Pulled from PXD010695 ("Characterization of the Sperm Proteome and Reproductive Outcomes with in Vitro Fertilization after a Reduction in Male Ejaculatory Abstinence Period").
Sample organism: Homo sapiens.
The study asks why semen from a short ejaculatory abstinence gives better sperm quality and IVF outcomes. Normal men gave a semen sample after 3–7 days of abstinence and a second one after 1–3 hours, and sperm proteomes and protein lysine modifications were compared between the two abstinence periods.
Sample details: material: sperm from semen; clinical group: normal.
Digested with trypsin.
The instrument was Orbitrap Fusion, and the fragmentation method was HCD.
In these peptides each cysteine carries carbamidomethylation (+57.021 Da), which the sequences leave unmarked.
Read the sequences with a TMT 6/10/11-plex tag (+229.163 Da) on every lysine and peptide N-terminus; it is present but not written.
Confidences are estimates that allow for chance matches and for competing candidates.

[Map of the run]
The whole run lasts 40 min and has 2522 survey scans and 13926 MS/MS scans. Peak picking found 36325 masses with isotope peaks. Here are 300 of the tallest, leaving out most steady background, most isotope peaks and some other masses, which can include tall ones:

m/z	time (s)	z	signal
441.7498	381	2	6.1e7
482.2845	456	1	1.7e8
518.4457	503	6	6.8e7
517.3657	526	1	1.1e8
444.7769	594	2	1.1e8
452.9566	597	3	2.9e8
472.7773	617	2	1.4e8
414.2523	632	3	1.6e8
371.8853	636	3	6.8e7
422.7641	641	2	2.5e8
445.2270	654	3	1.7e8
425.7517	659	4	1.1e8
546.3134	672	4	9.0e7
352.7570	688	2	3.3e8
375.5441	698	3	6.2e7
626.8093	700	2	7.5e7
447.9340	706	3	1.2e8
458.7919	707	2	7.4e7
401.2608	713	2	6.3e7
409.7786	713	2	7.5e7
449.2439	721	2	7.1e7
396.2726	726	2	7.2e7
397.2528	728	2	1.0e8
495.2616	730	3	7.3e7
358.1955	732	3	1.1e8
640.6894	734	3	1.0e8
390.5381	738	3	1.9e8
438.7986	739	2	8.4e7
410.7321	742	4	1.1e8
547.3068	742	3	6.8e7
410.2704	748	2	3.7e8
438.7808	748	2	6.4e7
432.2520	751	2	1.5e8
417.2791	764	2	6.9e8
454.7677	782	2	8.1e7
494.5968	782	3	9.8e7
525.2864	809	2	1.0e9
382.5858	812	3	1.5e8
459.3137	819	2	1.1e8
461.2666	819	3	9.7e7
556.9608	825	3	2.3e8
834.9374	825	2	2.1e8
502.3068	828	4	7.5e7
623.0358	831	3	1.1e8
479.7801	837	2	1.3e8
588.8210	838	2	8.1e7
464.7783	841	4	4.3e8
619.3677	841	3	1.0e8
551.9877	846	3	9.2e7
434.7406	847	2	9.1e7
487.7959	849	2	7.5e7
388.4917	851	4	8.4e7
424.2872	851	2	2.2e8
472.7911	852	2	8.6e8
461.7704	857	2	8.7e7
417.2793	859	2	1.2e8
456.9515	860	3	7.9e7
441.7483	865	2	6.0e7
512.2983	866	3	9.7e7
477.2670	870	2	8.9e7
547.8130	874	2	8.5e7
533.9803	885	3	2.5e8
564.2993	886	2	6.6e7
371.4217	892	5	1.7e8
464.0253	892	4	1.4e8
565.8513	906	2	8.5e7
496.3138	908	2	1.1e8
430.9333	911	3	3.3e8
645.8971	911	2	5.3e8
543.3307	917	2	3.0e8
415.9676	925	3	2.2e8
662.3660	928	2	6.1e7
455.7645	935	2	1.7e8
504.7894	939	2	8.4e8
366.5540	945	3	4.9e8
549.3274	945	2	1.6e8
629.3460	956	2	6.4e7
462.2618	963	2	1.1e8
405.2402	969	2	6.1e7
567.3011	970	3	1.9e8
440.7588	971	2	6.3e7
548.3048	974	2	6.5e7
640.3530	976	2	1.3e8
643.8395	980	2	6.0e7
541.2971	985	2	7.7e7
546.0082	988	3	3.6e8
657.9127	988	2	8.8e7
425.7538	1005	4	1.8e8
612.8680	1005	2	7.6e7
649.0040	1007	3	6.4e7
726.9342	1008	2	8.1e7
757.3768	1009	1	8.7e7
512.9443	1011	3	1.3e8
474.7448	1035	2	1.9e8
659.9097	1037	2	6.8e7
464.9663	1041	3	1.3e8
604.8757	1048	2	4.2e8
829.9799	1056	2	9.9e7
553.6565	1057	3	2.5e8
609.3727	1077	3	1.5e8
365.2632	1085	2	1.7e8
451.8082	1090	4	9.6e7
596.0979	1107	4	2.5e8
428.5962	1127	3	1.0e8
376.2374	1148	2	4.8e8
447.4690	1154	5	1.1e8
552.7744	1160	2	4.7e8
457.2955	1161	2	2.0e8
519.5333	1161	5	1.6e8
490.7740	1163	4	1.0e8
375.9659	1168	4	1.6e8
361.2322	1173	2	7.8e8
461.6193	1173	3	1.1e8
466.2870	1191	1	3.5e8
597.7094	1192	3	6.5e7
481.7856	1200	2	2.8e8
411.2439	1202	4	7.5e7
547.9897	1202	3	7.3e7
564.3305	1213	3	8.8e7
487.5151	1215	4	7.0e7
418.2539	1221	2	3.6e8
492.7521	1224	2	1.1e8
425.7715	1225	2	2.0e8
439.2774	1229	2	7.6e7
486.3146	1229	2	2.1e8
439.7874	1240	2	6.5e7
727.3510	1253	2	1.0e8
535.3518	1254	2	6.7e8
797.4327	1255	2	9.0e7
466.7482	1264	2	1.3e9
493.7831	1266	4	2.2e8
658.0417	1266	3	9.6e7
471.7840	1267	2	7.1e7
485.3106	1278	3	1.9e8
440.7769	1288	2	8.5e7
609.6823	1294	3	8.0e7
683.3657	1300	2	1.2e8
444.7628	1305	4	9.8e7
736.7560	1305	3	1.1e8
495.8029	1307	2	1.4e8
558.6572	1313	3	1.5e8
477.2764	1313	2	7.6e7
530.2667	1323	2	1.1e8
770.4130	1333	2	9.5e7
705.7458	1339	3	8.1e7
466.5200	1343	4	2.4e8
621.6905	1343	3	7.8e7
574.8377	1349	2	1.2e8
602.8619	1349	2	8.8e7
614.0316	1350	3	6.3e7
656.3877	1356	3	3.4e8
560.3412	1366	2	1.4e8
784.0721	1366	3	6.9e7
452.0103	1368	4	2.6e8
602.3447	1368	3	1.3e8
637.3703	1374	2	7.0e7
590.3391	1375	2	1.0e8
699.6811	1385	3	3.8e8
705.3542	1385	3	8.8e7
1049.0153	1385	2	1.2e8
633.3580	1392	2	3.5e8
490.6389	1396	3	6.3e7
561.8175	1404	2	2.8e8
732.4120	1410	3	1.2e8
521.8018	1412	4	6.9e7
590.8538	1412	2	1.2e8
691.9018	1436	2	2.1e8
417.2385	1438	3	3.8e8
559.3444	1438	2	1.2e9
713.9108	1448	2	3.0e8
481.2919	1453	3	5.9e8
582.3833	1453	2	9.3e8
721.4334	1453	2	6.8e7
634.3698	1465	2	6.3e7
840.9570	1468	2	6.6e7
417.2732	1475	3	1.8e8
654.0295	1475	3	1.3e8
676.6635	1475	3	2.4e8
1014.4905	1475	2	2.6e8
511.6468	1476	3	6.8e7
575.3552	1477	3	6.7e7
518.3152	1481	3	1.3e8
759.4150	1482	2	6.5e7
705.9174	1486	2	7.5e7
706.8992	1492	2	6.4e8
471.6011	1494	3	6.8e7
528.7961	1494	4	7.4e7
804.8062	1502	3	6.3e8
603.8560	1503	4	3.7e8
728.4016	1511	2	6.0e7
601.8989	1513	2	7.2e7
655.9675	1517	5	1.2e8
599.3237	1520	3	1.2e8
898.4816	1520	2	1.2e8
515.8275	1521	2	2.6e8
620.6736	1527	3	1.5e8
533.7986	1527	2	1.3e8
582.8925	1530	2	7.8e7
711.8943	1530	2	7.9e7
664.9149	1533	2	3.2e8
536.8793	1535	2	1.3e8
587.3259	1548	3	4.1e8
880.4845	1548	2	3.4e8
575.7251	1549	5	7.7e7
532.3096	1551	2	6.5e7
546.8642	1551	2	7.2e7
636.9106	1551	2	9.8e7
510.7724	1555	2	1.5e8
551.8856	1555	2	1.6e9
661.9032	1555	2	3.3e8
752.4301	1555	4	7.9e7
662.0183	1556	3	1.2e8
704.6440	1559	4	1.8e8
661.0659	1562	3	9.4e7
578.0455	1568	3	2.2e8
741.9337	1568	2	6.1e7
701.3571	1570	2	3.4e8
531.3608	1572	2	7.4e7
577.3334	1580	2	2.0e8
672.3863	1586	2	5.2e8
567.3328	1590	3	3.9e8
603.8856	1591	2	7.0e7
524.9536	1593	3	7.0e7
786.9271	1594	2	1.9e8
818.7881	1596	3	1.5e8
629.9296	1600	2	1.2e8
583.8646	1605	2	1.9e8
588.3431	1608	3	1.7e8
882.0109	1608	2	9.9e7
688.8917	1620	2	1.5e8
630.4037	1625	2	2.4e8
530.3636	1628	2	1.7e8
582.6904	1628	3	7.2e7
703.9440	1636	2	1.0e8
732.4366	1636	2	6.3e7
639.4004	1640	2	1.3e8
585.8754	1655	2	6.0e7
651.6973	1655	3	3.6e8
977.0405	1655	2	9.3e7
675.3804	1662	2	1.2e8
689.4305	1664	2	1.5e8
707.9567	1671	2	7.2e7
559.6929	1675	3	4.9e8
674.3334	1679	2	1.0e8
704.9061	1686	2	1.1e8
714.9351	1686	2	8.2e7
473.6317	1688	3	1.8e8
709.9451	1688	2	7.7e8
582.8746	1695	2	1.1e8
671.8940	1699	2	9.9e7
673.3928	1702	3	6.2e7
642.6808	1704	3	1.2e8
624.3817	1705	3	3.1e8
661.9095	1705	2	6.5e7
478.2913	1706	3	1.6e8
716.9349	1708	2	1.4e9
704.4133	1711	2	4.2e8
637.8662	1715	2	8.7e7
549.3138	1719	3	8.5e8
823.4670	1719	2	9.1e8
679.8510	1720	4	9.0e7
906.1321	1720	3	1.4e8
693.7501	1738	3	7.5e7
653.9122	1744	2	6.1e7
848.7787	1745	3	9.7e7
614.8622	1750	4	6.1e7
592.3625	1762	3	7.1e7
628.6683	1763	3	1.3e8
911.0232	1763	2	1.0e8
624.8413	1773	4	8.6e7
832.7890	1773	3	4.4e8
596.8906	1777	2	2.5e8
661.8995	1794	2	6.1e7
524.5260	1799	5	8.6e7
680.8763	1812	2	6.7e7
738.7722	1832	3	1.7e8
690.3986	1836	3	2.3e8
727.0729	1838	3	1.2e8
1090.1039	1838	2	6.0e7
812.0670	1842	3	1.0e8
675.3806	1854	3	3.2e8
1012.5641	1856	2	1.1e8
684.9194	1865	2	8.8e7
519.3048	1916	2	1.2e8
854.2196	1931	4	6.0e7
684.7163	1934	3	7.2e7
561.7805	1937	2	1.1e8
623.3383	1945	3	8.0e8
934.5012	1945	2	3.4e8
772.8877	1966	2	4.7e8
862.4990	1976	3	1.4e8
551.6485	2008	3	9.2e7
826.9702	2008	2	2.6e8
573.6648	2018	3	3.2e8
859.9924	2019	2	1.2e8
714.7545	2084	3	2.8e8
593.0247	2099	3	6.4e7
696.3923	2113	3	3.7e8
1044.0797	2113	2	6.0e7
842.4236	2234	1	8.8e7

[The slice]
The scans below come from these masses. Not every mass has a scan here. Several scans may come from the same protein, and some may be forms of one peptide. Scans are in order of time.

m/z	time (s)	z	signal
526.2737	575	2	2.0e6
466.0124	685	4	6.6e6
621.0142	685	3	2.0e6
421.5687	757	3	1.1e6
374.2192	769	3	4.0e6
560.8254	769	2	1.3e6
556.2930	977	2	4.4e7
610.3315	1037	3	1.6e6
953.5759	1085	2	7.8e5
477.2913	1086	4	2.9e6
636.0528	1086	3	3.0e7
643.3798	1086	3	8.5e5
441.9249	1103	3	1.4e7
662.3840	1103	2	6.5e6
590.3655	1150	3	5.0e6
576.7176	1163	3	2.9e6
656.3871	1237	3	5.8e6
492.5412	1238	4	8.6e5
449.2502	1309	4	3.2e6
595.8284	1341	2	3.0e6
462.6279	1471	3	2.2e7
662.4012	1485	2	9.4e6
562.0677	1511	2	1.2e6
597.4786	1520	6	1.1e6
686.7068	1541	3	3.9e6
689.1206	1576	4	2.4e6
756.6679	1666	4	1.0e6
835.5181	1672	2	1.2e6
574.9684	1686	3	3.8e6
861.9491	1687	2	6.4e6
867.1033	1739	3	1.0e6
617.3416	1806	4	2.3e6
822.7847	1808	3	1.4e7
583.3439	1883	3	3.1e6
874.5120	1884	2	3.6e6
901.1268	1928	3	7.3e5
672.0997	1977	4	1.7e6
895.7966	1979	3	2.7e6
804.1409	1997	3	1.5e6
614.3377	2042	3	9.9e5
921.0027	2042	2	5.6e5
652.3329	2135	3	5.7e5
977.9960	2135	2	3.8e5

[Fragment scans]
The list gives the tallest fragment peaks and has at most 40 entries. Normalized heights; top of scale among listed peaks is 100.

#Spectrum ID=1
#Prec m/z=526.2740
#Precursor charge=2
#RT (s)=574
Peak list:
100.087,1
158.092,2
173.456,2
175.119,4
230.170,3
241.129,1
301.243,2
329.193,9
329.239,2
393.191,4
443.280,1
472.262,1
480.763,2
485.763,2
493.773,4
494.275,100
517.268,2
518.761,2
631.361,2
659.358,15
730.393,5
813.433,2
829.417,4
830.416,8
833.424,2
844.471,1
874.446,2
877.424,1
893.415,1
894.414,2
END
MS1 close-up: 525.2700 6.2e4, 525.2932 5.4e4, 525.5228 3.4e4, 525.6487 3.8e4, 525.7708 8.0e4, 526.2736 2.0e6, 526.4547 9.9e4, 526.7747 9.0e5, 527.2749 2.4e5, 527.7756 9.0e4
Peak assignments: 175.119 [y1], 393.191 [y3], 329.239 [b1], 443.280 [b2], 659.358 [b4], 730.393 [b5], 877.424 [b6], 158.092 [y1-NH3], 329.193 [y3-CH4SO], 813.433 [b6-CH4SO], 301.243 [a1], 631.361 [a4], 494.275 [precursor-CH4SO²⁺], 517.268 [precursor-H2O²⁺], 230.170 [tag ion]
Suggested sequence: VNTDAM[Oxidation]R (prob. 99%)
From: Neurofilament heavy polypeptide (NEFH, P12036)

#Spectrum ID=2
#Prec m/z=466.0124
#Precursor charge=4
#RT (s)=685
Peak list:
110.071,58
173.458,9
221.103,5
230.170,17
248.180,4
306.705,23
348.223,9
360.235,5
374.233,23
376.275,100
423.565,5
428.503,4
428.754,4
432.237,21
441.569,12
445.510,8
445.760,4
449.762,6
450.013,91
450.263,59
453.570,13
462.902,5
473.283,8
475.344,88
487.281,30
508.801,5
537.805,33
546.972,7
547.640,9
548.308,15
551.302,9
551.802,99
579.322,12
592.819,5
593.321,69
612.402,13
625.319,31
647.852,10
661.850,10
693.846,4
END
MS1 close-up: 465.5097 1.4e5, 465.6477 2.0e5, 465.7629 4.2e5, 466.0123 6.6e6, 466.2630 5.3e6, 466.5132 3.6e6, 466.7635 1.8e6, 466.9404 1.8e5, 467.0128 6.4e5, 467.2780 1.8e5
Peak assignments: 376.275 [y1], 475.344 [y2], 612.402 [y3], 306.705 [y3²⁺], 374.233 [b2²⁺], 487.281 [b4²⁺], 551.802 [b5²⁺], 625.319 [b6²⁺], 693.846 [b7²⁺], 462.902 [b7³⁺], 450.013 [precursor-CH4SO⁴⁺], 110.071 [immonium H], 230.170 [tag ion], 450.263 [precursor-CH4SO⁴⁺ iso1]
Suggested sequence: CKPEEM[Oxidation]HVK (prob. 99%)
From: Beta-defensin 126 (DEFB126, Q9BYW3)

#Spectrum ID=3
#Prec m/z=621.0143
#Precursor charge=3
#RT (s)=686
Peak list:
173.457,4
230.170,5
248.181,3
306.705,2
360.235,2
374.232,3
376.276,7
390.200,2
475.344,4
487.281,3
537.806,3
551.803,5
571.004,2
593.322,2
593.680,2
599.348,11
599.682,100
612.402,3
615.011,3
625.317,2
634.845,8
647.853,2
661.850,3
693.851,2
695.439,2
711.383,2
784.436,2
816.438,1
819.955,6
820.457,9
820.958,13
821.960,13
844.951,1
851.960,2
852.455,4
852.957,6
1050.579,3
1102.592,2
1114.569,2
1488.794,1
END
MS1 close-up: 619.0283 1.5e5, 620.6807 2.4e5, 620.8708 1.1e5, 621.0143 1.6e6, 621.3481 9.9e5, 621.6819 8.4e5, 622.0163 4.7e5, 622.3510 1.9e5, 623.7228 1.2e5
The same neutral mass as scan 2, at another charge and at about the same time. The peaks in common include scan 2's b4²⁺, b5²⁺, b6²⁺, b7²⁺, y1, y2, y3 and y3²⁺.
Peak assignments: 376.276 [y1], 475.344 [y2], 612.402 [y3], 306.705 [y3²⁺], 1114.569 [y7], 390.200 [b1], 374.232 [b2²⁺], 487.281 [b4²⁺], 1102.592 [b5], 551.803 [b5²⁺], 625.317 [b6²⁺], 693.851 [b7²⁺], 695.439 [y4-CH4SO], 1050.579 [y7-CH4SO], 599.682 [precursor-CH4SO³⁺], 615.011 [precursor-H2O³⁺], 230.170 [tag ion]
Suggested sequence: CKPEEM[Oxidation]HVK (prob. 99%)
From: Beta-defensin 126 (DEFB126, Q9BYW3)

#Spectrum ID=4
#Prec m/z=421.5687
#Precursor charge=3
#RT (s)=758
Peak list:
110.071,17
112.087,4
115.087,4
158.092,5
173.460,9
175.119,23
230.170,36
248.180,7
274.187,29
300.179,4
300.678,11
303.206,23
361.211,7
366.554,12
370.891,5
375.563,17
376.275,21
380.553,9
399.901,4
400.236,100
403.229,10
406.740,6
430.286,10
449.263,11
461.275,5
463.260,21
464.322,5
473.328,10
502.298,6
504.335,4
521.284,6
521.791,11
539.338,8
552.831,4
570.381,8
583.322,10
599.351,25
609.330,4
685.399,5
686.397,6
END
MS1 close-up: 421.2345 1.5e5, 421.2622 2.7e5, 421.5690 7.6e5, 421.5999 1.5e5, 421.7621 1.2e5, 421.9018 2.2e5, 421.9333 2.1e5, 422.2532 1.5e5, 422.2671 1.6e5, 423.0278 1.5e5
Peak assignments: 175.119 [y1], 274.187 [y2], 403.229 [y3], 502.298 [y4], 599.351 [y5], 300.179 [y5²⁺], 361.211 [b1], 158.092 [y1-NH3], 400.236 [precursor-CH4SO³⁺], 112.087 [immonium R-NH3], 230.170 [tag ion]
Suggested sequence: MM[Oxidation]RPVEVR (prob. 90%); or M[Oxidation]MRPVEVR (prob. 10%)
From: Dynein regulatory complex subunit 7 (DRC7, Q8IY82)

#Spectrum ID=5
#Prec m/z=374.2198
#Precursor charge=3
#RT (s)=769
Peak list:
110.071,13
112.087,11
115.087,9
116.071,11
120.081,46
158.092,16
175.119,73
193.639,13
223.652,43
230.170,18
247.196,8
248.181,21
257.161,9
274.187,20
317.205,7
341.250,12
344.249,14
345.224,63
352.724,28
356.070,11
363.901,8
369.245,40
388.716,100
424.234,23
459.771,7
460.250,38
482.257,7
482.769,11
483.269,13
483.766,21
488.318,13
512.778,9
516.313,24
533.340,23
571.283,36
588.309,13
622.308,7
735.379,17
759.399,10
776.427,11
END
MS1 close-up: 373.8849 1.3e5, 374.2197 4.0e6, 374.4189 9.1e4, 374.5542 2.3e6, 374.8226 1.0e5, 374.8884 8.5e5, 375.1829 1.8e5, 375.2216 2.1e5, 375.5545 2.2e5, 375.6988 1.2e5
Peak assignments: 175.119 [y1], 274.187 [y2], 345.224 [y3], 460.250 [y4], 588.309 [y5], 735.379 [y6], 193.639 [b1²⁺], 533.340 [b2], 776.427 [b4], 388.716 [b4²⁺], 424.234 [b5²⁺], 158.092 [y1-NH3], 257.161 [y2-NH3], 571.283 [y5-NH3], 516.313 [b2-NH3], 759.399 [b4-NH3], 112.087 [immonium R-NH3], 120.081 [immonium F], 230.170 [tag ion]
Suggested sequence: RFQDAVR (prob. 99%)
From: ATP-dependent 6-phosphofructokinase, platelet type (PFKP, Q01813)

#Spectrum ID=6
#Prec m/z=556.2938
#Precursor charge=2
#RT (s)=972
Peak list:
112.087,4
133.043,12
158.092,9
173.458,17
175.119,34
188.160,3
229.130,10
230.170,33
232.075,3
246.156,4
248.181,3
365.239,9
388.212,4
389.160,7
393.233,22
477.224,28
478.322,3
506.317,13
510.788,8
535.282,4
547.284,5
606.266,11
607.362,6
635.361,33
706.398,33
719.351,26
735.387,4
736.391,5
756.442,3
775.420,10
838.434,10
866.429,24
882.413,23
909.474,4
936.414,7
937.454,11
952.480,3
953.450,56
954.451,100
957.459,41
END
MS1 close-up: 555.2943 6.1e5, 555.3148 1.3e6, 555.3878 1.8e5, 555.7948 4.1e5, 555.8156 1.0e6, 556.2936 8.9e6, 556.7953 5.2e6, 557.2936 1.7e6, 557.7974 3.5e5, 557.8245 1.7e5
Peak assignments: 175.119 [y1], 246.156 [y2], 477.224 [y4], 606.266 [y5], 719.351 [y6], 393.233 [b1], 506.317 [b2], 635.361 [b3], 706.398 [b4], 866.429 [b5], 158.092 [y1-NH3], 229.130 [y2-NH3], 389.160 [y3-NH3], 365.239 [a1], 478.322 [a2], 607.362 [a3], 838.434 [a5], 547.284 [precursor-H2O²⁺], 232.075 [int AC], 112.087 [immonium R-NH3], 133.043 [immonium C(cam)], 230.170 [tag ion]
Suggested sequence: YIEACAR (prob. 99%)
From: UDP-glucose 6-dehydrogenase (UGDH, O60701)

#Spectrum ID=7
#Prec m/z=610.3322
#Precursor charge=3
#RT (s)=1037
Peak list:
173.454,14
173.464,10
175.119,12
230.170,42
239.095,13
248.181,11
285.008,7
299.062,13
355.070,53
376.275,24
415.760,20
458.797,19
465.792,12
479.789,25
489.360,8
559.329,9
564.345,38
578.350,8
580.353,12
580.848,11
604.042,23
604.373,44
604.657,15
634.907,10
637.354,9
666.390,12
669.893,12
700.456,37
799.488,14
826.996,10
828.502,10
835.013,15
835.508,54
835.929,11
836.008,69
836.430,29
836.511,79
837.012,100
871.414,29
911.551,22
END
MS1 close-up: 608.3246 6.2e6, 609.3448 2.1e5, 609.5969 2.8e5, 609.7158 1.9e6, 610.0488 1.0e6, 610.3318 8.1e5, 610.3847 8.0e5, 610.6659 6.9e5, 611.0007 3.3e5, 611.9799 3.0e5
Peak assignments: 175.119 [y1], 871.414 [y6], 415.760 [b3²⁺], 479.789 [b4²⁺], 666.390 [b7²⁺], 604.657 [precursor-NH3³⁺], 230.170 [tag ion]
Suggested sequence: KNEQPYLYCR (prob. 90%)
From: Beta-defensin 119 (DEFB119, Q8N690)

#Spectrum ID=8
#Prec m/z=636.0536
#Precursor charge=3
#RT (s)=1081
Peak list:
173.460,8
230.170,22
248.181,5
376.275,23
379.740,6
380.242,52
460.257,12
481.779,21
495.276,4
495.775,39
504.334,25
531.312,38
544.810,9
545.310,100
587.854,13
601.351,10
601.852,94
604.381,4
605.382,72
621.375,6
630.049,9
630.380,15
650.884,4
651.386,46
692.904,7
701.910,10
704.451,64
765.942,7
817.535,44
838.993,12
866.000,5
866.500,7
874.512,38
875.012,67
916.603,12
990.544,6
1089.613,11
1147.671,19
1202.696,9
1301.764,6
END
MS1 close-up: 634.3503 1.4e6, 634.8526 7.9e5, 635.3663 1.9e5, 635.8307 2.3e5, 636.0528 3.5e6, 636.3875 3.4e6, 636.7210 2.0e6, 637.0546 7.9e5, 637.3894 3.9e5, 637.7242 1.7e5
Peak assignments: 376.275 [y1], 504.334 [y2], 605.382 [y3], 704.451 [y4], 817.535 [y5], 916.603 [y6], 1147.671 [y8], 380.242 [b3²⁺], 460.257 [b4²⁺], 990.544 [b5], 495.775 [b5²⁺], 1089.613 [b6], 545.310 [b6²⁺], 1202.696 [b7], 601.852 [b7²⁺], 1301.764 [b8], 651.386 [b8²⁺], 701.910 [b9²⁺], 765.942 [b10²⁺], 692.904 [b9-H2O²⁺], 630.049 [precursor-H2O³⁺], 630.380 [precursor-NH3³⁺], 230.170 [tag ion]
Suggested sequence: GKDCAVIVTQK (prob. 99%)
From: Proteasome subunit alpha type-6 (PSMA6, P60900)

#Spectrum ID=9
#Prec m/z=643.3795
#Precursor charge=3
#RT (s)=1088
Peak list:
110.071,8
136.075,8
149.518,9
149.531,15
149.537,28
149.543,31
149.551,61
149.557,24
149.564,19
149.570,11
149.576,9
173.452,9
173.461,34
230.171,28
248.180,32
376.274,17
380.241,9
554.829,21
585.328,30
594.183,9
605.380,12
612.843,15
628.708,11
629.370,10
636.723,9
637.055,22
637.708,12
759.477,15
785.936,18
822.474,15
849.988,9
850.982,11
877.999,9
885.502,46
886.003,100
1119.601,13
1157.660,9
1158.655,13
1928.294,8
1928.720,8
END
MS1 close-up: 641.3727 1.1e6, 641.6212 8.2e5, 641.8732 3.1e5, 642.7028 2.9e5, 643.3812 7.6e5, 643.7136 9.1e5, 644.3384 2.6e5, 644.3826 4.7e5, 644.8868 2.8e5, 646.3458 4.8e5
Peak assignments: none made
Suggested sequence: no confident match

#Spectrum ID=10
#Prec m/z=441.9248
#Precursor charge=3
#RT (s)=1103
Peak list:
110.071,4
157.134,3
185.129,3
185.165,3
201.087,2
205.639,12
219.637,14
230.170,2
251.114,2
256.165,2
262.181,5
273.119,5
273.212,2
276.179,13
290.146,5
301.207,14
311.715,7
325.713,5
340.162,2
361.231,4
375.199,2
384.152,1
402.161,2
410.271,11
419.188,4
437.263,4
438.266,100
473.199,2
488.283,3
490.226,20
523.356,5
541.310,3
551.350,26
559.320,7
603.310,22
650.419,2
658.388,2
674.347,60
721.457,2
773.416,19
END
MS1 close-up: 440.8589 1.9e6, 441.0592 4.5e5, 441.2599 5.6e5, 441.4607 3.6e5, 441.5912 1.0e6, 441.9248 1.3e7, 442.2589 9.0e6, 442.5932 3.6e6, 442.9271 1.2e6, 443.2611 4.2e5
Peak assignments: 290.146 [y2], 419.188 [y3], 490.226 [y4], 603.310 [y5], 674.347 [y6], 773.416 [y7], 301.207 [b1], 438.266 [b2], 219.637 [b2²⁺], 551.350 [b3], 276.179 [b3²⁺], 650.419 [b4], 325.713 [b4²⁺], 721.457 [b5], 361.231 [b5²⁺], 273.119 [y2-NH3], 402.161 [y3-NH3], 473.199 [y4-NH3], 273.212 [a1], 410.271 [a2], 523.356 [a3], 157.134 [int AL-CO], 185.129 [int AL], 201.087 [int AE], 256.165 [int ALA], 110.071 [immonium H], 230.170 [tag ion]
Suggested sequence: AHLVALAERD (prob. 99%)
From: Proteasome subunit alpha type-6 (PSMA6, P60900)

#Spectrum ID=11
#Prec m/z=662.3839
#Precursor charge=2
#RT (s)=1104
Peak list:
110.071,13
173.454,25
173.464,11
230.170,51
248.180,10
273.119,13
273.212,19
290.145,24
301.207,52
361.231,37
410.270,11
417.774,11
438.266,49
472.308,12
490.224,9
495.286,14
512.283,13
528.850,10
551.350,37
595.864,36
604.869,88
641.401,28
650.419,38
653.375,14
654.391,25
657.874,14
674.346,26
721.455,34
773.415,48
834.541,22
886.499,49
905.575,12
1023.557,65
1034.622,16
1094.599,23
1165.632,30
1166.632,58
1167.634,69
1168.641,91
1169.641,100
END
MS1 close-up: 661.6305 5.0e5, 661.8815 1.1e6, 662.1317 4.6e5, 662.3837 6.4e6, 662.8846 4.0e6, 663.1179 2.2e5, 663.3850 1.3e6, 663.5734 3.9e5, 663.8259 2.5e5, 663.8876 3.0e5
The same neutral mass as scan 10, at another charge and at about the same time. The peaks in common include scan 10's b3, b4, b5, b5²⁺, y2, y4, y6 and y7.
Peak assignments: 290.145 [y2], 490.224 [y4], 674.346 [y6], 773.415 [y7], 886.499 [y8], 1023.557 [y9], 512.283 [y9²⁺], 301.207 [b1], 438.266 [b2], 551.350 [b3], 650.419 [b4], 721.455 [b5], 361.231 [b5²⁺], 834.541 [b6], 417.774 [b6²⁺], 905.575 [b7], 1034.622 [b8], 595.864 [b9²⁺], 273.119 [y2-NH3], 273.212 [a1], 410.270 [a2], 653.375 [precursor-H2O²⁺], 110.071 [immonium H], 230.170 [tag ion]
Suggested sequence: AHLVALAERD (prob. 99%)
From: Proteasome subunit alpha type-6 (PSMA6, P60900)

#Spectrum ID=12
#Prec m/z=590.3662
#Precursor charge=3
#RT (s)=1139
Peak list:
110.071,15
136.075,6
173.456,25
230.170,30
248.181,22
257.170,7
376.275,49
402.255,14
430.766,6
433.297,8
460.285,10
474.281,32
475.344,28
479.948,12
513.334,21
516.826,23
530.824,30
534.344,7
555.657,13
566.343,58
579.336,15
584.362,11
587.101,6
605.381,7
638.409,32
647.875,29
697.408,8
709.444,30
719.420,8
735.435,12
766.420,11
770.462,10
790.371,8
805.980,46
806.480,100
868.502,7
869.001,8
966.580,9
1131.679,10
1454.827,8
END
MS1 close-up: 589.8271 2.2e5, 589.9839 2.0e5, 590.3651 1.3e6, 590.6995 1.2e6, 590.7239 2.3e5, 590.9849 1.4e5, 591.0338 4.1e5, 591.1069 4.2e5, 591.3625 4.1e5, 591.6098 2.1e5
Peak assignments: 376.275 [y1], 475.344 [y2], 638.409 [y3], 709.444 [y4], 966.580 [y7], 402.255 [b3²⁺], 430.766 [b4²⁺], 474.281 [b5²⁺], 530.824 [b6²⁺], 1131.679 [b7], 566.343 [b7²⁺], 647.875 [b8²⁺], 697.408 [b9²⁺], 584.362 [precursor-H2O³⁺], 136.075 [immonium Y], 230.170 [tag ion]
Suggested sequence: KSEGSLAYVK (prob. 99%)
From: Exocyst complex component 2 (EXOC2, Q96KP1)

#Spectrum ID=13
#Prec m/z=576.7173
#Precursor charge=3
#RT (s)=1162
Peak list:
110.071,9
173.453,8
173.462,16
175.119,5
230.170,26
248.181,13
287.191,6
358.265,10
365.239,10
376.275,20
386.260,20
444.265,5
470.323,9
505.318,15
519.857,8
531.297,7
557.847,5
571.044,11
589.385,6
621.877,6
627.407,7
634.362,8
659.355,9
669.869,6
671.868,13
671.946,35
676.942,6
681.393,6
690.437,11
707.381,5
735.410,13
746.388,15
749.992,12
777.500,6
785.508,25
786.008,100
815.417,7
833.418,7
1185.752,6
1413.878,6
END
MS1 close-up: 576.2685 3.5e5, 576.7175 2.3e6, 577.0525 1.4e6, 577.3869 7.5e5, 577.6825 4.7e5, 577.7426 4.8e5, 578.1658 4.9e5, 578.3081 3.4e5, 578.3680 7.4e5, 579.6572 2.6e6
Peak assignments: 376.275 [y1], 589.385 [y3], 690.437 [y4], 671.946 [y8²⁺], 287.191 [b1], 386.260 [b2], 470.323 [b5²⁺], 519.857 [b6²⁺], 627.407 [b8²⁺], 676.942 [b9²⁺], 358.265 [a2], 571.044 [precursor-NH3³⁺], 230.170 [tag ion]
Suggested sequence: GVPVKVTNVK (prob. 99%)
From: Argininosuccinate synthase (ASS1, P00966)

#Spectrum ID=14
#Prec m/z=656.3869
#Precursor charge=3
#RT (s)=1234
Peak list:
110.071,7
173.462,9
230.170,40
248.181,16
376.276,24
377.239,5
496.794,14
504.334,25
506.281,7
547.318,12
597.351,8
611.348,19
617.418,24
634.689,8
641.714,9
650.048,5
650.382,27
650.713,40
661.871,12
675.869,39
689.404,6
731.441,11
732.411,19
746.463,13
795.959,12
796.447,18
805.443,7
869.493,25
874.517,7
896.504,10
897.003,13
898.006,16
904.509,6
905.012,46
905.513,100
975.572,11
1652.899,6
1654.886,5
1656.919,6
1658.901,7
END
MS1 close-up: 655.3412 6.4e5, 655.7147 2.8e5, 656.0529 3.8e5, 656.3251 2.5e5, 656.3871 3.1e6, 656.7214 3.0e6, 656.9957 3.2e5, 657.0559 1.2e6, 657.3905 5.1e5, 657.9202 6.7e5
Peak assignments: 376.276 [y1], 504.334 [y2], 617.418 [y3], 746.463 [y4], 874.517 [y5], 975.572 [y6], 731.441 [y8²⁺], 795.959 [y9²⁺], 377.239 [b1], 506.281 [b2], 496.794 [b4²⁺], 547.318 [b5²⁺], 611.348 [b6²⁺], 675.869 [b7²⁺], 732.411 [b8²⁺], 796.447 [b9²⁺], 650.382 [precursor-H2O³⁺], 650.713 [precursor-NH3³⁺], 230.170 [tag ion]
Suggested sequence: FEKETQELQK (prob. 99%)
From: Dynein regulatory complex subunit 7 (DRC7, Q8IY82)

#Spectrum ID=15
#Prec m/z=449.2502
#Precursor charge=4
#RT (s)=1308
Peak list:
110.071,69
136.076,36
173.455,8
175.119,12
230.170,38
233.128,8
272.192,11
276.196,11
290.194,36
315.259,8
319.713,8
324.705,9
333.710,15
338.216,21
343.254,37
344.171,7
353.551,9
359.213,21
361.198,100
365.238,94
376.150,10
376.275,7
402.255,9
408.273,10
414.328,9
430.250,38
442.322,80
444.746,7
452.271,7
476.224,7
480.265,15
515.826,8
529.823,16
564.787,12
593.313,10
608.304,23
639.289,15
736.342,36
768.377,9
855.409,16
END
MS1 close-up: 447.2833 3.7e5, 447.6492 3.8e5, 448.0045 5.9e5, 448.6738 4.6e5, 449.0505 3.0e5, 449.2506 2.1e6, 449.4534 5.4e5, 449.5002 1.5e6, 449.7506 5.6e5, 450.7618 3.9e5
Peak assignments: none made
Suggested sequence: none found

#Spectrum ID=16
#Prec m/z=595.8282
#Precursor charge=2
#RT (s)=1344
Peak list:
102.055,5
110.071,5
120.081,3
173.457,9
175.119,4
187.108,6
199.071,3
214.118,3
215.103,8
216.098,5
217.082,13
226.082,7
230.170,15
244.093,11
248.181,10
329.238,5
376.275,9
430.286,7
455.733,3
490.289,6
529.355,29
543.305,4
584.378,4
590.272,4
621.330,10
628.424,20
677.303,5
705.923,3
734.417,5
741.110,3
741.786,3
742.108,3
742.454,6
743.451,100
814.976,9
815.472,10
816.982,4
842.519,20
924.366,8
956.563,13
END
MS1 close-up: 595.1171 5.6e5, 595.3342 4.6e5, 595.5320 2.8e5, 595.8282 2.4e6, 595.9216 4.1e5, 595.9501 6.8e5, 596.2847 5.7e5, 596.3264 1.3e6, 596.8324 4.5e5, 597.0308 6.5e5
Peak assignments: 329.238 [b1], 430.286 [b2], 529.355 [b3], 628.424 [b4], 743.451 [b5], 842.519 [b6], 956.563 [b7], 217.082 [y2-H2O], 187.108 [int VD-CO], 214.118 [int VN], 215.103 [int VD], 216.098 [int NE-CO], 226.082 [int NE-H2O], 244.093 [int NE], 102.055 [immonium E], 230.170 [tag ion]
Suggested sequence: VTVVDVNES (prob. 99%)
From: UDP-glucose 6-dehydrogenase (UGDH, O60701)

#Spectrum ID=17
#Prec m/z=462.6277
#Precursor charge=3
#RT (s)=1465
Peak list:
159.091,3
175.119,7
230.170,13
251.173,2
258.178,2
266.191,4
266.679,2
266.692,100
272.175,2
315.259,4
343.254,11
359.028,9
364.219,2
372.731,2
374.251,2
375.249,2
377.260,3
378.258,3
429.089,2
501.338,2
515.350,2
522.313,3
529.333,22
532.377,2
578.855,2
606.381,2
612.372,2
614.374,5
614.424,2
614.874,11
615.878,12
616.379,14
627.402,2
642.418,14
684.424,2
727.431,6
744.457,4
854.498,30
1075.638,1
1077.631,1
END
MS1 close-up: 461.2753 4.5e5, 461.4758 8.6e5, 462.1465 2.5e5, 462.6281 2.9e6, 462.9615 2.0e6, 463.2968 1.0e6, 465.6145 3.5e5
Peak assignments: 175.119 [y1], 532.377 [y2], 266.692 [y2²⁺], 744.457 [y4], 372.731 [y4²⁺], 522.313 [y6²⁺], 343.254 [b1], 529.333 [b2], 642.418 [b3], 854.498 [b5], 606.381 [b6²⁺], 515.350 [y2-NH3], 258.178 [y2-NH3²⁺], 727.431 [y4-NH3], 364.219 [y4-NH3²⁺], 315.259 [a1], 501.338 [a2], 614.424 [a3], 159.091 [immonium W], 230.170 [tag ion]
Suggested sequence: LWIPDKR (prob. 98%)
From: POC1 centriolar protein homolog B (POC1B, Q8TC44)

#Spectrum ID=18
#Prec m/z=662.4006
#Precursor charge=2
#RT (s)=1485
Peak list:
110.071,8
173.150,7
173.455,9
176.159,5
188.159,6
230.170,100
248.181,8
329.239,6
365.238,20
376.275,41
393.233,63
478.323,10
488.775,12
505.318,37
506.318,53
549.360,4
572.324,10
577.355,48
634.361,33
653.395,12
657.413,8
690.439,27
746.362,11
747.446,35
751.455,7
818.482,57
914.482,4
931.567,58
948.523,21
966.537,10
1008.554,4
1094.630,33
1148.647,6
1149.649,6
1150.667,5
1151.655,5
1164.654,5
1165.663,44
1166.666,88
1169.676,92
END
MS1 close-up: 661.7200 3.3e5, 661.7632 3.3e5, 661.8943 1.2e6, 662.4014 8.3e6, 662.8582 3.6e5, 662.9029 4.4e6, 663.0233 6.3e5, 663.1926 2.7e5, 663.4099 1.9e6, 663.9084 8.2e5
Peak assignments: 376.275 [y1], 505.318 [y2], 634.361 [y3], 747.446 [y4], 818.482 [y5], 931.567 [y6], 393.233 [b1], 506.318 [b2], 577.355 [b3], 690.439 [b4], 948.523 [b6], 365.238 [a1], 478.323 [a2], 549.360 [a3], 653.395 [precursor-H2O²⁺], 230.170 [tag ion]
Suggested sequence: YLALEEK (prob. 95%)
From: Dynein regulatory complex subunit 7 (DRC7, Q8IY82)

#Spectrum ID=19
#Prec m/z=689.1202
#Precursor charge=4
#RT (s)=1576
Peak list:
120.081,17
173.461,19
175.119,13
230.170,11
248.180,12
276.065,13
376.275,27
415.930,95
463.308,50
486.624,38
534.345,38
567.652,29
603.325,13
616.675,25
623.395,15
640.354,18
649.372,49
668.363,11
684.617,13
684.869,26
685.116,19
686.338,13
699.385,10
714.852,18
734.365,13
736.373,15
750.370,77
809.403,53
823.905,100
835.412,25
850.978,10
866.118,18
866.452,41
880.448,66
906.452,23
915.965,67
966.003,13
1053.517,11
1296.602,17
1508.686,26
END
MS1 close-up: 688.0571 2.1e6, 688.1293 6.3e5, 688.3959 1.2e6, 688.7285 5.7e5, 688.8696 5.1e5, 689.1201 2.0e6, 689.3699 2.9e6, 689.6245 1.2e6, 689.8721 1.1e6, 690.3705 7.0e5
Peak assignments: 175.119 [y1], 603.325 [y4], 734.365 [y5], 835.412 [y6], 906.452 [y7], 1053.517 [y8], 1296.602 [y10], 1508.686 [y12], 623.395 [b5²⁺], 415.930 [b5³⁺], 486.624 [b7³⁺], 850.978 [b9²⁺], 567.652 [b9³⁺], 616.675 [b10³⁺], 640.354 [b11³⁺], 684.617 [precursor-H2O⁴⁺], 684.869 [precursor-NH3⁴⁺], 699.385 [int EKDP], 120.081 [immonium F], 230.170 [tag ion], 685.116 [precursor-NH3⁴⁺ iso1]
Suggested sequence: KGEKDPDNEFATMWIER (prob. 99%)
From: Dedicator of cytokinesis protein 5 (DOCK5, Q9H7D0)

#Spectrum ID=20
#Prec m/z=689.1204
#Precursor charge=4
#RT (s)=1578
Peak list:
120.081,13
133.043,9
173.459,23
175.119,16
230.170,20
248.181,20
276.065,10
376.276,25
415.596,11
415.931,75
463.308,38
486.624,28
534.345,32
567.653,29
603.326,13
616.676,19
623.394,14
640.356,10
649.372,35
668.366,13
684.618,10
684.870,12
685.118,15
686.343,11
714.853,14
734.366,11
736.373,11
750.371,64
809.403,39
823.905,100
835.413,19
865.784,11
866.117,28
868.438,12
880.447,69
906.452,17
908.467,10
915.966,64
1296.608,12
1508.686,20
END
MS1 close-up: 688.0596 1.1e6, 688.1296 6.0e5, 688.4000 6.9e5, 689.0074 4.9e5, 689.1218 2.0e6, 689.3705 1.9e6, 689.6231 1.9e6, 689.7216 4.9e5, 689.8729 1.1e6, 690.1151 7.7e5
The same precursor as scan 19 and at about the same time. Recurring here: scan 19's b11³⁺, y1, y4, y5, y6, y7, y10 and y12.
Peak assignments: 175.119 [y1], 603.326 [y4], 734.366 [y5], 835.413 [y6], 906.452 [y7], 1296.608 [y10], 1508.686 [y12], 623.394 [b5²⁺], 415.931 [b5³⁺], 486.624 [b7³⁺], 567.653 [b9³⁺], 616.676 [b10³⁺], 640.356 [b11³⁺], 684.618 [precursor-H2O⁴⁺], 120.081 [immonium F], 230.170 [tag ion], 684.870 [precursor-H2O⁴⁺ iso1], 685.118 [precursor-H2O⁴⁺ iso2]
Suggested sequence: KGEKDPDNEFATMWIER (prob. 99%)
From: Dedicator of cytokinesis protein 5 (DOCK5, Q9H7D0)

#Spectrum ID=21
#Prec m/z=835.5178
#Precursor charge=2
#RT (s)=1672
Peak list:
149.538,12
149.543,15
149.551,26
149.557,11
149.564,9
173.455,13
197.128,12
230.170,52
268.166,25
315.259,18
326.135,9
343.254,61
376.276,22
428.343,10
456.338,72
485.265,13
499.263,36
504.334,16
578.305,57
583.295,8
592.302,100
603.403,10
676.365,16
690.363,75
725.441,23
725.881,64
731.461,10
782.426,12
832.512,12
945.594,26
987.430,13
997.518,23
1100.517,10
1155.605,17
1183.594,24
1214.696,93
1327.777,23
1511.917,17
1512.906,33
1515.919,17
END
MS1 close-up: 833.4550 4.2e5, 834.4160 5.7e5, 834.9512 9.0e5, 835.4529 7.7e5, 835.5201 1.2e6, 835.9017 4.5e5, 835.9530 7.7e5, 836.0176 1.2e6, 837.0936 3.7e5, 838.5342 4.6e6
Peak assignments: 376.276 [y1], 504.334 [y2], 603.403 [y3], 731.461 [y4], 832.512 [y5], 945.594 [y6], 1214.696 [y9], 1327.777 [y10], 343.254 [b1], 456.338 [b2], 725.441 [b5], 315.259 [a1], 428.343 [a2], 268.166 [int LPG], 230.170 [tag ion]
Suggested sequence: LLPGDLTQVQK (prob. 99%)
From: Dedicator of cytokinesis protein 5 (DOCK5, Q9H7D0)

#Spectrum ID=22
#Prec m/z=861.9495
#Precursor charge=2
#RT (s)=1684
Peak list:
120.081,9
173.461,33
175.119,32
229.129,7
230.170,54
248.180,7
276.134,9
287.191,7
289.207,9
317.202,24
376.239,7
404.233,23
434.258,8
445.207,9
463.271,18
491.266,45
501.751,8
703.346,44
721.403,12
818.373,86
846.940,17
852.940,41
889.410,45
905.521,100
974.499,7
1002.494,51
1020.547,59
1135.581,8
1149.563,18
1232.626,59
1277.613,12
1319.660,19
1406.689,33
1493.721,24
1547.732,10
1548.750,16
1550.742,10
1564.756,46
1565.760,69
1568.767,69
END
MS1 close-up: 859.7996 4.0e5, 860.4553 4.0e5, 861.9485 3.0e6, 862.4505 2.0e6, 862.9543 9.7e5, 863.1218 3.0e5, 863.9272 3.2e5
Peak assignments: 175.119 [y1], 721.403 [y6], 905.521 [y8], 1020.547 [y9], 1135.581 [y10], 1232.626 [y11], 1319.660 [y12], 1406.689 [y13], 317.202 [b1], 404.233 [b2], 491.266 [b3], 703.346 [b5], 818.373 [b6], 889.410 [b7], 1002.494 [b8], 1149.563 [b9], 1277.613 [b10], 229.129 [y2-NH3], 289.207 [a1], 376.239 [a2], 463.271 [a3], 974.499 [a8], 852.940 [precursor-H2O²⁺], 276.134 [int FQ], 120.081 [immonium F], 230.170 [tag ion]
Suggested sequence: SSSPDDAIFQSLAR (prob. 99%)
From: Carboxypeptidase E (CPE, P16870)

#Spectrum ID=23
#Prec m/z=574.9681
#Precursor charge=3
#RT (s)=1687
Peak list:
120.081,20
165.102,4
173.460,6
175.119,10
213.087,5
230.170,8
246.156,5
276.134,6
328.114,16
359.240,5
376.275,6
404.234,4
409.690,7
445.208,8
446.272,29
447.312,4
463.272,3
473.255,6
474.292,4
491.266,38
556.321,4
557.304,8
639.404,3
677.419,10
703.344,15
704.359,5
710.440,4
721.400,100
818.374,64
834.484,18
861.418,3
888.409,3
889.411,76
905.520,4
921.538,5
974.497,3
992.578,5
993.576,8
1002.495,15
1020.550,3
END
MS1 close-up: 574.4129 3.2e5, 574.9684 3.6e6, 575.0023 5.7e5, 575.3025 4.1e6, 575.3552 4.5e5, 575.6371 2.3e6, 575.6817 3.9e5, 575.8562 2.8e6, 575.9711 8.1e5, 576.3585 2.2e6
Same neutral mass as scan 22, at another charge and at about the same time. Shared peaks include scan 22's b5, b6, b7, b8, y1, y6, y8 and y9.
Peak assignments: 175.119 [y1], 246.156 [y2], 359.240 [y3], 446.272 [y4], 721.400 [y6], 834.484 [y7], 905.520 [y8], 1020.550 [y9], 404.234 [b2], 491.266 [b3], 703.344 [b5], 818.374 [b6], 889.411 [b7], 1002.495 [b8], 556.321 [y5-H2O], 557.304 [y5-NH3], 473.255 [b3-H2O], 463.272 [a3], 861.418 [a7], 974.497 [a8], 213.087 [int PD], 276.134 [int FQ], 328.114 [int PDD], 120.081 [immonium F], 230.170 [tag ion]
Suggested sequence: SSSPDDAIFQSLAR (prob. 99%)
From: Carboxypeptidase E (CPE, P16870)

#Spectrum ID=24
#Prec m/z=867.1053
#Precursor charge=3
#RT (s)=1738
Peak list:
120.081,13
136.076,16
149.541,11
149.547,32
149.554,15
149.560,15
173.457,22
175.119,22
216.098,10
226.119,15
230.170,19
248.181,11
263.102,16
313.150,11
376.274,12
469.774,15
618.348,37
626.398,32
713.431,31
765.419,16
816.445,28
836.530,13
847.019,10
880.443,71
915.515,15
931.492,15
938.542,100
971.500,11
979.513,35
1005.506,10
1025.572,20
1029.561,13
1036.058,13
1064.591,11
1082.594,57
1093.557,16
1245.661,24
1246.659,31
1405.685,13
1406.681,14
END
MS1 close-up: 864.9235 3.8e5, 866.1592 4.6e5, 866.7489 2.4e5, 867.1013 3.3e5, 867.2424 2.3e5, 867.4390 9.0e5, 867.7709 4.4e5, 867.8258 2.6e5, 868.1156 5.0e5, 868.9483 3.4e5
Peak assignments: 175.119 [y1], 626.398 [y5], 713.431 [y6], 938.542 [y8], 469.774 [y8²⁺], 1025.572 [y9], 1082.594 [y10], 1245.661 [y11], 1405.685 [y12], 618.348 [b4], 765.419 [b5], 880.443 [b6], 979.513 [b7], 1093.557 [b8], 1064.591 [y10-H2O], 816.445 [b6-CH4SO], 915.515 [b7-CH4SO], 1029.561 [b8-CH4SO], 216.098 [int NT], 226.119 [int PQ], 263.102 [int FD], 313.150 [int SPQ], 120.081 [immonium F], 136.076 [immonium Y], 230.170 [tag ion], 1246.659 [y11 iso1], 1406.681 [y12 iso1]
Suggested sequence: M[Oxidation]AGIFDVNTCYGSPQSPQLIR (prob. 99%)
From: Nucleoporin NDC1 (NDC1, Q9BTX1)

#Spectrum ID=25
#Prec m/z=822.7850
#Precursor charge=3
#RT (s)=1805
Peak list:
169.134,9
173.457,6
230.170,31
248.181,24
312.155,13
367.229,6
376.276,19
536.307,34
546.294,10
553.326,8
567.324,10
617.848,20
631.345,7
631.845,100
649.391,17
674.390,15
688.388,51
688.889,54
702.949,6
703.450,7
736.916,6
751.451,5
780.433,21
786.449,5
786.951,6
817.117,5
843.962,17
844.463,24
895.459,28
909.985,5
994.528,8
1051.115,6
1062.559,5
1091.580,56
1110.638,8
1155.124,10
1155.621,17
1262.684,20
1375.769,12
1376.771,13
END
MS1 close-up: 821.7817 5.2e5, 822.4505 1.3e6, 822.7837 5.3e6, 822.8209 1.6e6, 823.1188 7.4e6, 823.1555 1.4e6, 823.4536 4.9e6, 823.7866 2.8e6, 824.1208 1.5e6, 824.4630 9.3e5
Peak assignments: 376.276 [y1], 536.307 [y2], 649.391 [y3], 780.433 [y4], 895.459 [y5], 994.528 [y6], 1091.580 [y7], 546.294 [y7²⁺], 567.324 [b5²⁺], 1262.684 [b6], 631.845 [b6²⁺], 1375.769 [b7], 688.388 [b7²⁺], 736.916 [b8²⁺], 786.449 [b9²⁺], 843.962 [b10²⁺], 817.117 [precursor-NH3³⁺], 312.155 [int PVD], 230.170 [tag ion], 688.889 [b7²⁺ iso1], 786.951 [b9²⁺ iso1], 844.463 [b10²⁺ iso1], 1376.771 [b7 iso1]
Suggested sequence: YKYGYEIPVDMLCK (prob. 99%)
From: Proteasome subunit alpha type-6 (PSMA6, P60900)

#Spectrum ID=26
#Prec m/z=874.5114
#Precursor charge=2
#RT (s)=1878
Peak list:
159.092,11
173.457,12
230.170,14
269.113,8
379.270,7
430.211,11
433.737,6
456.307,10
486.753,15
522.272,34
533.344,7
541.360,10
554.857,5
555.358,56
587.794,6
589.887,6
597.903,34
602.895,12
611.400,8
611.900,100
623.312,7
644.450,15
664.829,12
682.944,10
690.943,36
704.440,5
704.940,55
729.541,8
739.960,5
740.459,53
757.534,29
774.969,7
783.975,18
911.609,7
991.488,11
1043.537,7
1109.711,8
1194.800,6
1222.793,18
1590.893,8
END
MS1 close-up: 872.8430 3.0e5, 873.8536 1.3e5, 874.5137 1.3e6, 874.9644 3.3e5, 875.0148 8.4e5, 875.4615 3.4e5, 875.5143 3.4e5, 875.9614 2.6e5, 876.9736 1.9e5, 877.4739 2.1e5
Peak assignments: 269.113 [y2], 991.488 [y9], 644.450 [b2], 757.534 [b3], 911.609 [b5], 1109.711 [b7], 555.358 [b7²⁺], 1222.793 [b8], 611.900 [b8²⁺], 704.940 [b9²⁺], 740.459 [b10²⁺], 783.975 [b11²⁺], 602.895 [b8-H2O²⁺], 774.969 [b11-H2O²⁺], 729.541 [a3], 1194.800 [a8], 159.092 [immonium W], 230.170 [tag ion]
Suggested sequence: GKLPGPTLWASY (prob. 99%)
From: Adenine phosphoribosyltransferase (APRT, P07741)

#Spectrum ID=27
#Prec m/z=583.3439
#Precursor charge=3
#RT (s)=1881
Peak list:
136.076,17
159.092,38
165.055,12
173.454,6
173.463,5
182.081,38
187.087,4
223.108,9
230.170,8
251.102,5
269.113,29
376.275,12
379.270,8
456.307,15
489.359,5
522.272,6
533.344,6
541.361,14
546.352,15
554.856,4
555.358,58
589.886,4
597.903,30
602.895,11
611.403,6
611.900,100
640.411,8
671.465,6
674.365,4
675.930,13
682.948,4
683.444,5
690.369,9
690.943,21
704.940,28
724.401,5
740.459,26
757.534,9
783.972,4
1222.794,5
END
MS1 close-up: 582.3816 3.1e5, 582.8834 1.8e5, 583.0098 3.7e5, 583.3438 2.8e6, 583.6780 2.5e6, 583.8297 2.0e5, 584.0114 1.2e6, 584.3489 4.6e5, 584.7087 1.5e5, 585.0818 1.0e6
The same neutral mass as scan 26, in a different charge state and at about the same time. The peaks in common include scan 26's b3, b7²⁺, b8, b8²⁺, b9²⁺, b10²⁺, b11²⁺ and y2.
Peak assignments: 182.081 [y1], 269.113 [y2], 757.534 [b3], 379.270 [b3²⁺], 456.307 [b5²⁺], 555.358 [b7²⁺], 1222.794 [b8], 611.900 [b8²⁺], 704.940 [b9²⁺], 740.459 [b10²⁺], 783.972 [b11²⁺], 251.102 [y2-H2O], 546.352 [b7-H2O²⁺], 602.895 [b8-H2O²⁺], 136.076 [immonium Y], 159.092 [immonium W], 230.170 [tag ion]
Suggested sequence: GKLPGPTLWASY (prob. 99%)
From: Adenine phosphoribosyltransferase (APRT, P07741)

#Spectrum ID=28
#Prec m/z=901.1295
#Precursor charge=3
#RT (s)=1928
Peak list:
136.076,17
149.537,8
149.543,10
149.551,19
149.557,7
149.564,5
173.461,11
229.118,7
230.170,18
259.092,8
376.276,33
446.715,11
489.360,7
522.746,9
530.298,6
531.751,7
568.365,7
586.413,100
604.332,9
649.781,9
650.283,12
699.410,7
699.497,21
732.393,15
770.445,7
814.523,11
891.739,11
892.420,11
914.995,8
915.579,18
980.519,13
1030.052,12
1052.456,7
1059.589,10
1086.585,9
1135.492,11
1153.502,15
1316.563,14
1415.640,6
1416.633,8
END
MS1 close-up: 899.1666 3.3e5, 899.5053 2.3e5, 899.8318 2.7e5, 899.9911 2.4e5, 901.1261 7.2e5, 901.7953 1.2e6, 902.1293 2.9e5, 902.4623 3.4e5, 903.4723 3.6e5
Peak assignments: 376.276 [y1], 489.360 [y2], 586.413 [y3], 699.497 [y4], 814.523 [y5], 915.579 [y6], 604.332 [b3], 732.393 [b4], 892.420 [b5], 1052.456 [b6], 1153.502 [b7], 1316.563 [b8], 1415.640 [b9], 1135.492 [b7-H2O], 229.118 [int VE], 259.092 [int EE], 136.076 [immonium Y], 230.170 [tag ion], 1416.633 [b9 iso1]
Suggested sequence: M[Oxidation]VQQCCTYVEEITDLPIK (prob. 99%)
From: 26S proteasome non-ATPase regulatory subunit 12 (PSMD12, O00232)

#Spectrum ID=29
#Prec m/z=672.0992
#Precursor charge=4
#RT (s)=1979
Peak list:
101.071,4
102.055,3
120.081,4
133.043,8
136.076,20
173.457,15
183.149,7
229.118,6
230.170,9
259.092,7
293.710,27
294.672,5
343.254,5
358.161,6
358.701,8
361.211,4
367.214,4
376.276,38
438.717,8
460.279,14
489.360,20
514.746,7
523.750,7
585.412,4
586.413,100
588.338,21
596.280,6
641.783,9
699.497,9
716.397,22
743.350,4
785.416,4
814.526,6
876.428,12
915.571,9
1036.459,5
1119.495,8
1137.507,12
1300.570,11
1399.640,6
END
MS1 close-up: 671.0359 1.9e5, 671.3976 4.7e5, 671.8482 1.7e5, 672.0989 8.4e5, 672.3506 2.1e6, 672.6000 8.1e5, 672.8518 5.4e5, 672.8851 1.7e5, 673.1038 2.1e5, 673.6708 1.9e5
Relative to scan 28, this peptide measures about 16.00 Da lighter. Shared peaks include scan 28's y1, y2, y3, y4, y5 and y6. Moved by the same mass: scan 28's b3 to 588.338, b4 to 716.397, b5 to 876.428, b6 to 1036.459, b7 to 1137.507.
Peak assignments: 376.276 [y1], 489.360 [y2], 586.413 [y3], 293.710 [y3²⁺], 699.497 [y4], 814.526 [y5], 915.571 [y6], 361.211 [b1], 460.279 [b2], 588.338 [b3], 716.397 [b4], 876.428 [b5], 1036.459 [b6], 1137.507 [b7], 1300.570 [b8], 1399.640 [b9], 1119.495 [b7-H2O], 229.118 [int VE], 259.092 [int EE], 358.161 [int VEE], 101.071 [immonium Q], 102.055 [immonium E], 133.043 [immonium C(cam)], 136.076 [immonium Y], 230.170 [tag ion]
Suggested sequence: MVQQCCTYVEEITDLPIK (prob. 99%)
From: 26S proteasome non-ATPase regulatory subunit 12 (PSMD12, O00232)

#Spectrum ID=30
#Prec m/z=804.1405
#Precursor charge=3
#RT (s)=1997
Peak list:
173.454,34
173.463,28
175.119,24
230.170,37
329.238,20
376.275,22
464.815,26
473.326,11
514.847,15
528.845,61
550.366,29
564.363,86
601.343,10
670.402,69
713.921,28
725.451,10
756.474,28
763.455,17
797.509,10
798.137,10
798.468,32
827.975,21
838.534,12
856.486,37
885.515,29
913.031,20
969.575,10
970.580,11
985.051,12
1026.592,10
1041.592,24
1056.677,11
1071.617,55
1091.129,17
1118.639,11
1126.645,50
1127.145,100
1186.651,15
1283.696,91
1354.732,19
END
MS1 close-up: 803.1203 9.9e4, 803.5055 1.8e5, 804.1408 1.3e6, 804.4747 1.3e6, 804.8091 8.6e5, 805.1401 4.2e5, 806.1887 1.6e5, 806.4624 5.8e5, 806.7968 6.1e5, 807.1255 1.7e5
Peak assignments: 175.119 [y1], 756.474 [y7], 885.515 [y8], 1071.617 [y10], 1186.651 [y11], 1283.696 [y12], 1354.732 [y13], 985.051 [y16²⁺], 1041.592 [y17²⁺], 329.238 [b1], 464.815 [b4²⁺], 1056.677 [b5], 528.845 [b5²⁺], 564.363 [b6²⁺], 670.402 [b8²⁺], 713.921 [b9²⁺], 763.455 [b10²⁺], 827.975 [b11²⁺], 856.486 [b12²⁺], 913.031 [b13²⁺], 969.575 [b14²⁺], 1026.592 [b15²⁺], 798.137 [precursor-H2O³⁺], 798.468 [precursor-NH3³⁺], 230.170 [tag ion]
Suggested sequence: VLKEQAPDSVEGLLNALR (prob. 99%)
From: CYFIP-related Rac1 interactor A (CYRIA, Q9H0Q0)

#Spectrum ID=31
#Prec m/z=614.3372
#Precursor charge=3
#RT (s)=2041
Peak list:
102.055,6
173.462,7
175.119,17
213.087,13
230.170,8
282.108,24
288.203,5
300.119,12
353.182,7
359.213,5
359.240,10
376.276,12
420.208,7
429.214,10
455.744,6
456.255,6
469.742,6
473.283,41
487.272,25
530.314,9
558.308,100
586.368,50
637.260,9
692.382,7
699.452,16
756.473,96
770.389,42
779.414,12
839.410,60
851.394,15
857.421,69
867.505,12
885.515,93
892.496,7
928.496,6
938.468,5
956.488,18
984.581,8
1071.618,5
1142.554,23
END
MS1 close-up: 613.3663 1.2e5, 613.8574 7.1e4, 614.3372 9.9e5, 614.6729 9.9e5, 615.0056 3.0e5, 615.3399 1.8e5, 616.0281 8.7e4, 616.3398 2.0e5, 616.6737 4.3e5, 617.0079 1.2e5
Against scan 30, the neutral mass is about 569.41 Da lighter. The peaks in common include scan 30's y1, y7, y8 and y10. Moved by the same mass: that scan's b5 to 487.272 (b2 here).
Peak assignments: 175.119 [y1], 288.203 [y2], 359.240 [y3], 473.283 [y4], 586.368 [y5], 699.452 [y6], 756.473 [y7], 885.515 [y8], 984.581 [y9], 1071.618 [y10], 359.213 [b1], 487.272 [b2], 558.308 [b3], 770.389 [b5], 857.421 [b6], 956.488 [b7], 1142.554 [b9], 456.255 [y4-NH3], 867.505 [y8-H2O], 839.410 [b6-H2O], 530.314 [a3], 928.496 [a7], 213.087 [int PD], 282.108 [int PDS-H2O], 300.119 [int PDS], 102.055 [immonium E], 230.170 [tag ion]
Suggested sequence: EQAPDSVEGLLNALR (prob. 99%)
From: CYFIP-related Rac1 interactor A (CYRIA, Q9H0Q0)

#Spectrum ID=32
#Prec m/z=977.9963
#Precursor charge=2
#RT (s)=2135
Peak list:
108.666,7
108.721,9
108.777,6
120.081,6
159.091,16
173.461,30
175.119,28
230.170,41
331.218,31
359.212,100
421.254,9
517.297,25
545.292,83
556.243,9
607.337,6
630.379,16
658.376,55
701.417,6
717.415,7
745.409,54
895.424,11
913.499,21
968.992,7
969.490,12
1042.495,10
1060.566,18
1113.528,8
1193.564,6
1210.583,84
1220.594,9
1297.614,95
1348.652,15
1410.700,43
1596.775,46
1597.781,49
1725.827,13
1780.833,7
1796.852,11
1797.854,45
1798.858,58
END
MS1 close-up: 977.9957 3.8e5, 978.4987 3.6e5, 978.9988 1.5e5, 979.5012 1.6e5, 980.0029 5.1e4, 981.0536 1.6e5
Peak assignments: 175.119 [y1], 421.254 [y3], 607.337 [y4], 895.424 [y6], 1042.495 [y7], 1113.528 [y8], 1210.583 [y9], 1297.614 [y10], 1410.700 [y11], 1596.775 [y12], 359.212 [b1], 545.292 [b2], 658.376 [b3], 745.409 [b4], 913.499 [b6], 1060.566 [b7], 1220.594 [b8], 1348.652 [b9], 1193.564 [y9-NH3], 331.218 [a1], 517.297 [a2], 630.379 [a3], 717.415 [a4], 968.992 [precursor-H2O²⁺], 969.490 [precursor-NH3²⁺], 120.081 [immonium F], 159.091 [immonium W], 230.170 [tag ion], 1597.781 [y12 iso1]
Suggested sequence: EWISPAFCQWFVR (prob. 99%)
From: Carboxypeptidase B (CPB1, P15086)

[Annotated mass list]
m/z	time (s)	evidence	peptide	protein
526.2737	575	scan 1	VNTDAM[Oxidation]R	NEFH
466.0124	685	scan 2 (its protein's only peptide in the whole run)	CKPEEM[Oxidation]HVK	DEFB126 (rests on one peptide)
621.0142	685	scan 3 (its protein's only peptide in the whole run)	CKPEEM[Oxidation]HVK	DEFB126 (rests on one peptide)
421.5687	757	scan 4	MM[Oxidation]RPVEVR (site uncertain)	DRC7
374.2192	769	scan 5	RFQDAVR	PFKP
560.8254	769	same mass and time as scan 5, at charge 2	RFQDAVR	PFKP
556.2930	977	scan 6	YIEACAR	UGDH
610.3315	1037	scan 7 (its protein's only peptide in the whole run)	KNEQPYLYCR	DEFB119 (rests on one peptide)
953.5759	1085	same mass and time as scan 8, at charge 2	GKDCAVIVTQK	PSMA6
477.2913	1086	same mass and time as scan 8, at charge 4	GKDCAVIVTQK	PSMA6
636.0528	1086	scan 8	GKDCAVIVTQK	PSMA6
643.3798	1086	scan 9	unassigned	-
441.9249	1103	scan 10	AHLVALAERD	PSMA6
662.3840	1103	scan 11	AHLVALAERD	PSMA6
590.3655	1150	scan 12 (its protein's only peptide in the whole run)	KSEGSLAYVK	EXOC2 (rests on one peptide)
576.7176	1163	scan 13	GVPVKVTNVK	ASS1
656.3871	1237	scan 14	FEKETQELQK	DRC7
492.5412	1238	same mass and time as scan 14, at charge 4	FEKETQELQK	DRC7
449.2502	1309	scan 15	unassigned	-
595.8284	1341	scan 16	VTVVDVNES	UGDH
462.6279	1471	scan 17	LWIPDKR	POC1B
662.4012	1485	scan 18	YLALEEK	DRC7
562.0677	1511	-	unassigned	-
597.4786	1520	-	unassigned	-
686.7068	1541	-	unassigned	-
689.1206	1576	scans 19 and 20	KGEKDPDNEFATMWIER	DOCK5
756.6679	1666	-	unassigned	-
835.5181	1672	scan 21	LLPGDLTQVQK	DOCK5
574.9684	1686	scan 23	SSSPDDAIFQSLAR	CPE
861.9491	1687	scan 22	SSSPDDAIFQSLAR	CPE
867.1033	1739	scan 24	M[Oxidation]AGIFDVNTCYGSPQSPQLIR	NDC1
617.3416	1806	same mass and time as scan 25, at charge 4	YKYGYEIPVDMLCK	PSMA6
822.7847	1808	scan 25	YKYGYEIPVDMLCK	PSMA6
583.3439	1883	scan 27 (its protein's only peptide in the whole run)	GKLPGPTLWASY	APRT (rests on one peptide)
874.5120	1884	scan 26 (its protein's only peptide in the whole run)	GKLPGPTLWASY	APRT (rests on one peptide)
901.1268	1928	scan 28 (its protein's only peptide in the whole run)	M[Oxidation]VQQCCTYVEEITDLPIK	PSMD12 (rests on one peptide)
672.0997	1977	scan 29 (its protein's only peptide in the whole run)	MVQQCCTYVEEITDLPIK	PSMD12 (rests on one peptide)
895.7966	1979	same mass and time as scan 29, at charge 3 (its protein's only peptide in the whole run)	MVQQCCTYVEEITDLPIK	PSMD12 (rests on one peptide)
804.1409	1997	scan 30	VLKEQAPDSVEGLLNALR	CYRIA
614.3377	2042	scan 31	EQAPDSVEGLLNALR	CYRIA
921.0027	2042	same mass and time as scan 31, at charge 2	EQAPDSVEGLLNALR	CYRIA
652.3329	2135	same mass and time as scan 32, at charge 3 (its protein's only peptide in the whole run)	EWISPAFCQWFVR	CPB1 (rests on one peptide)
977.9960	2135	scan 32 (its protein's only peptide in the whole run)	EWISPAFCQWFVR	CPB1 (rests on one peptide)

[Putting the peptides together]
- Scans 4, 14 and 18: 3 peptides of Dynein regulatory complex subunit 7 (DRC7, Q8IY82). These scans cover residues 31-38, 795-804 and 853-859 of its 874 residues.
- Scans 6 and 16: 2 peptides of UDP-glucose 6-dehydrogenase (UGDH, O60701). These scans cover residues 32-40 and 108-114 of its 494 residues.
- Scans 8, 10, 11 and 25: 3 peptides of Proteasome subunit alpha type-6 (PSMA6, P60900). These scans cover residues 44-54, 103-116 and 237-246 of its 246 residues.
- Scans 19, 20 and 21: 2 peptides of Dedicator of cytokinesis protein 5 (DOCK5, Q9H7D0). These scans cover residues 405-415 and 1470-1486 of its 1870 residues.
- Scans 30 and 31: 2 peptides of CYFIP-related Rac1 interactor A (CYRIA, Q9H0Q0). These scans cover residues 286-303 of its 323 residues.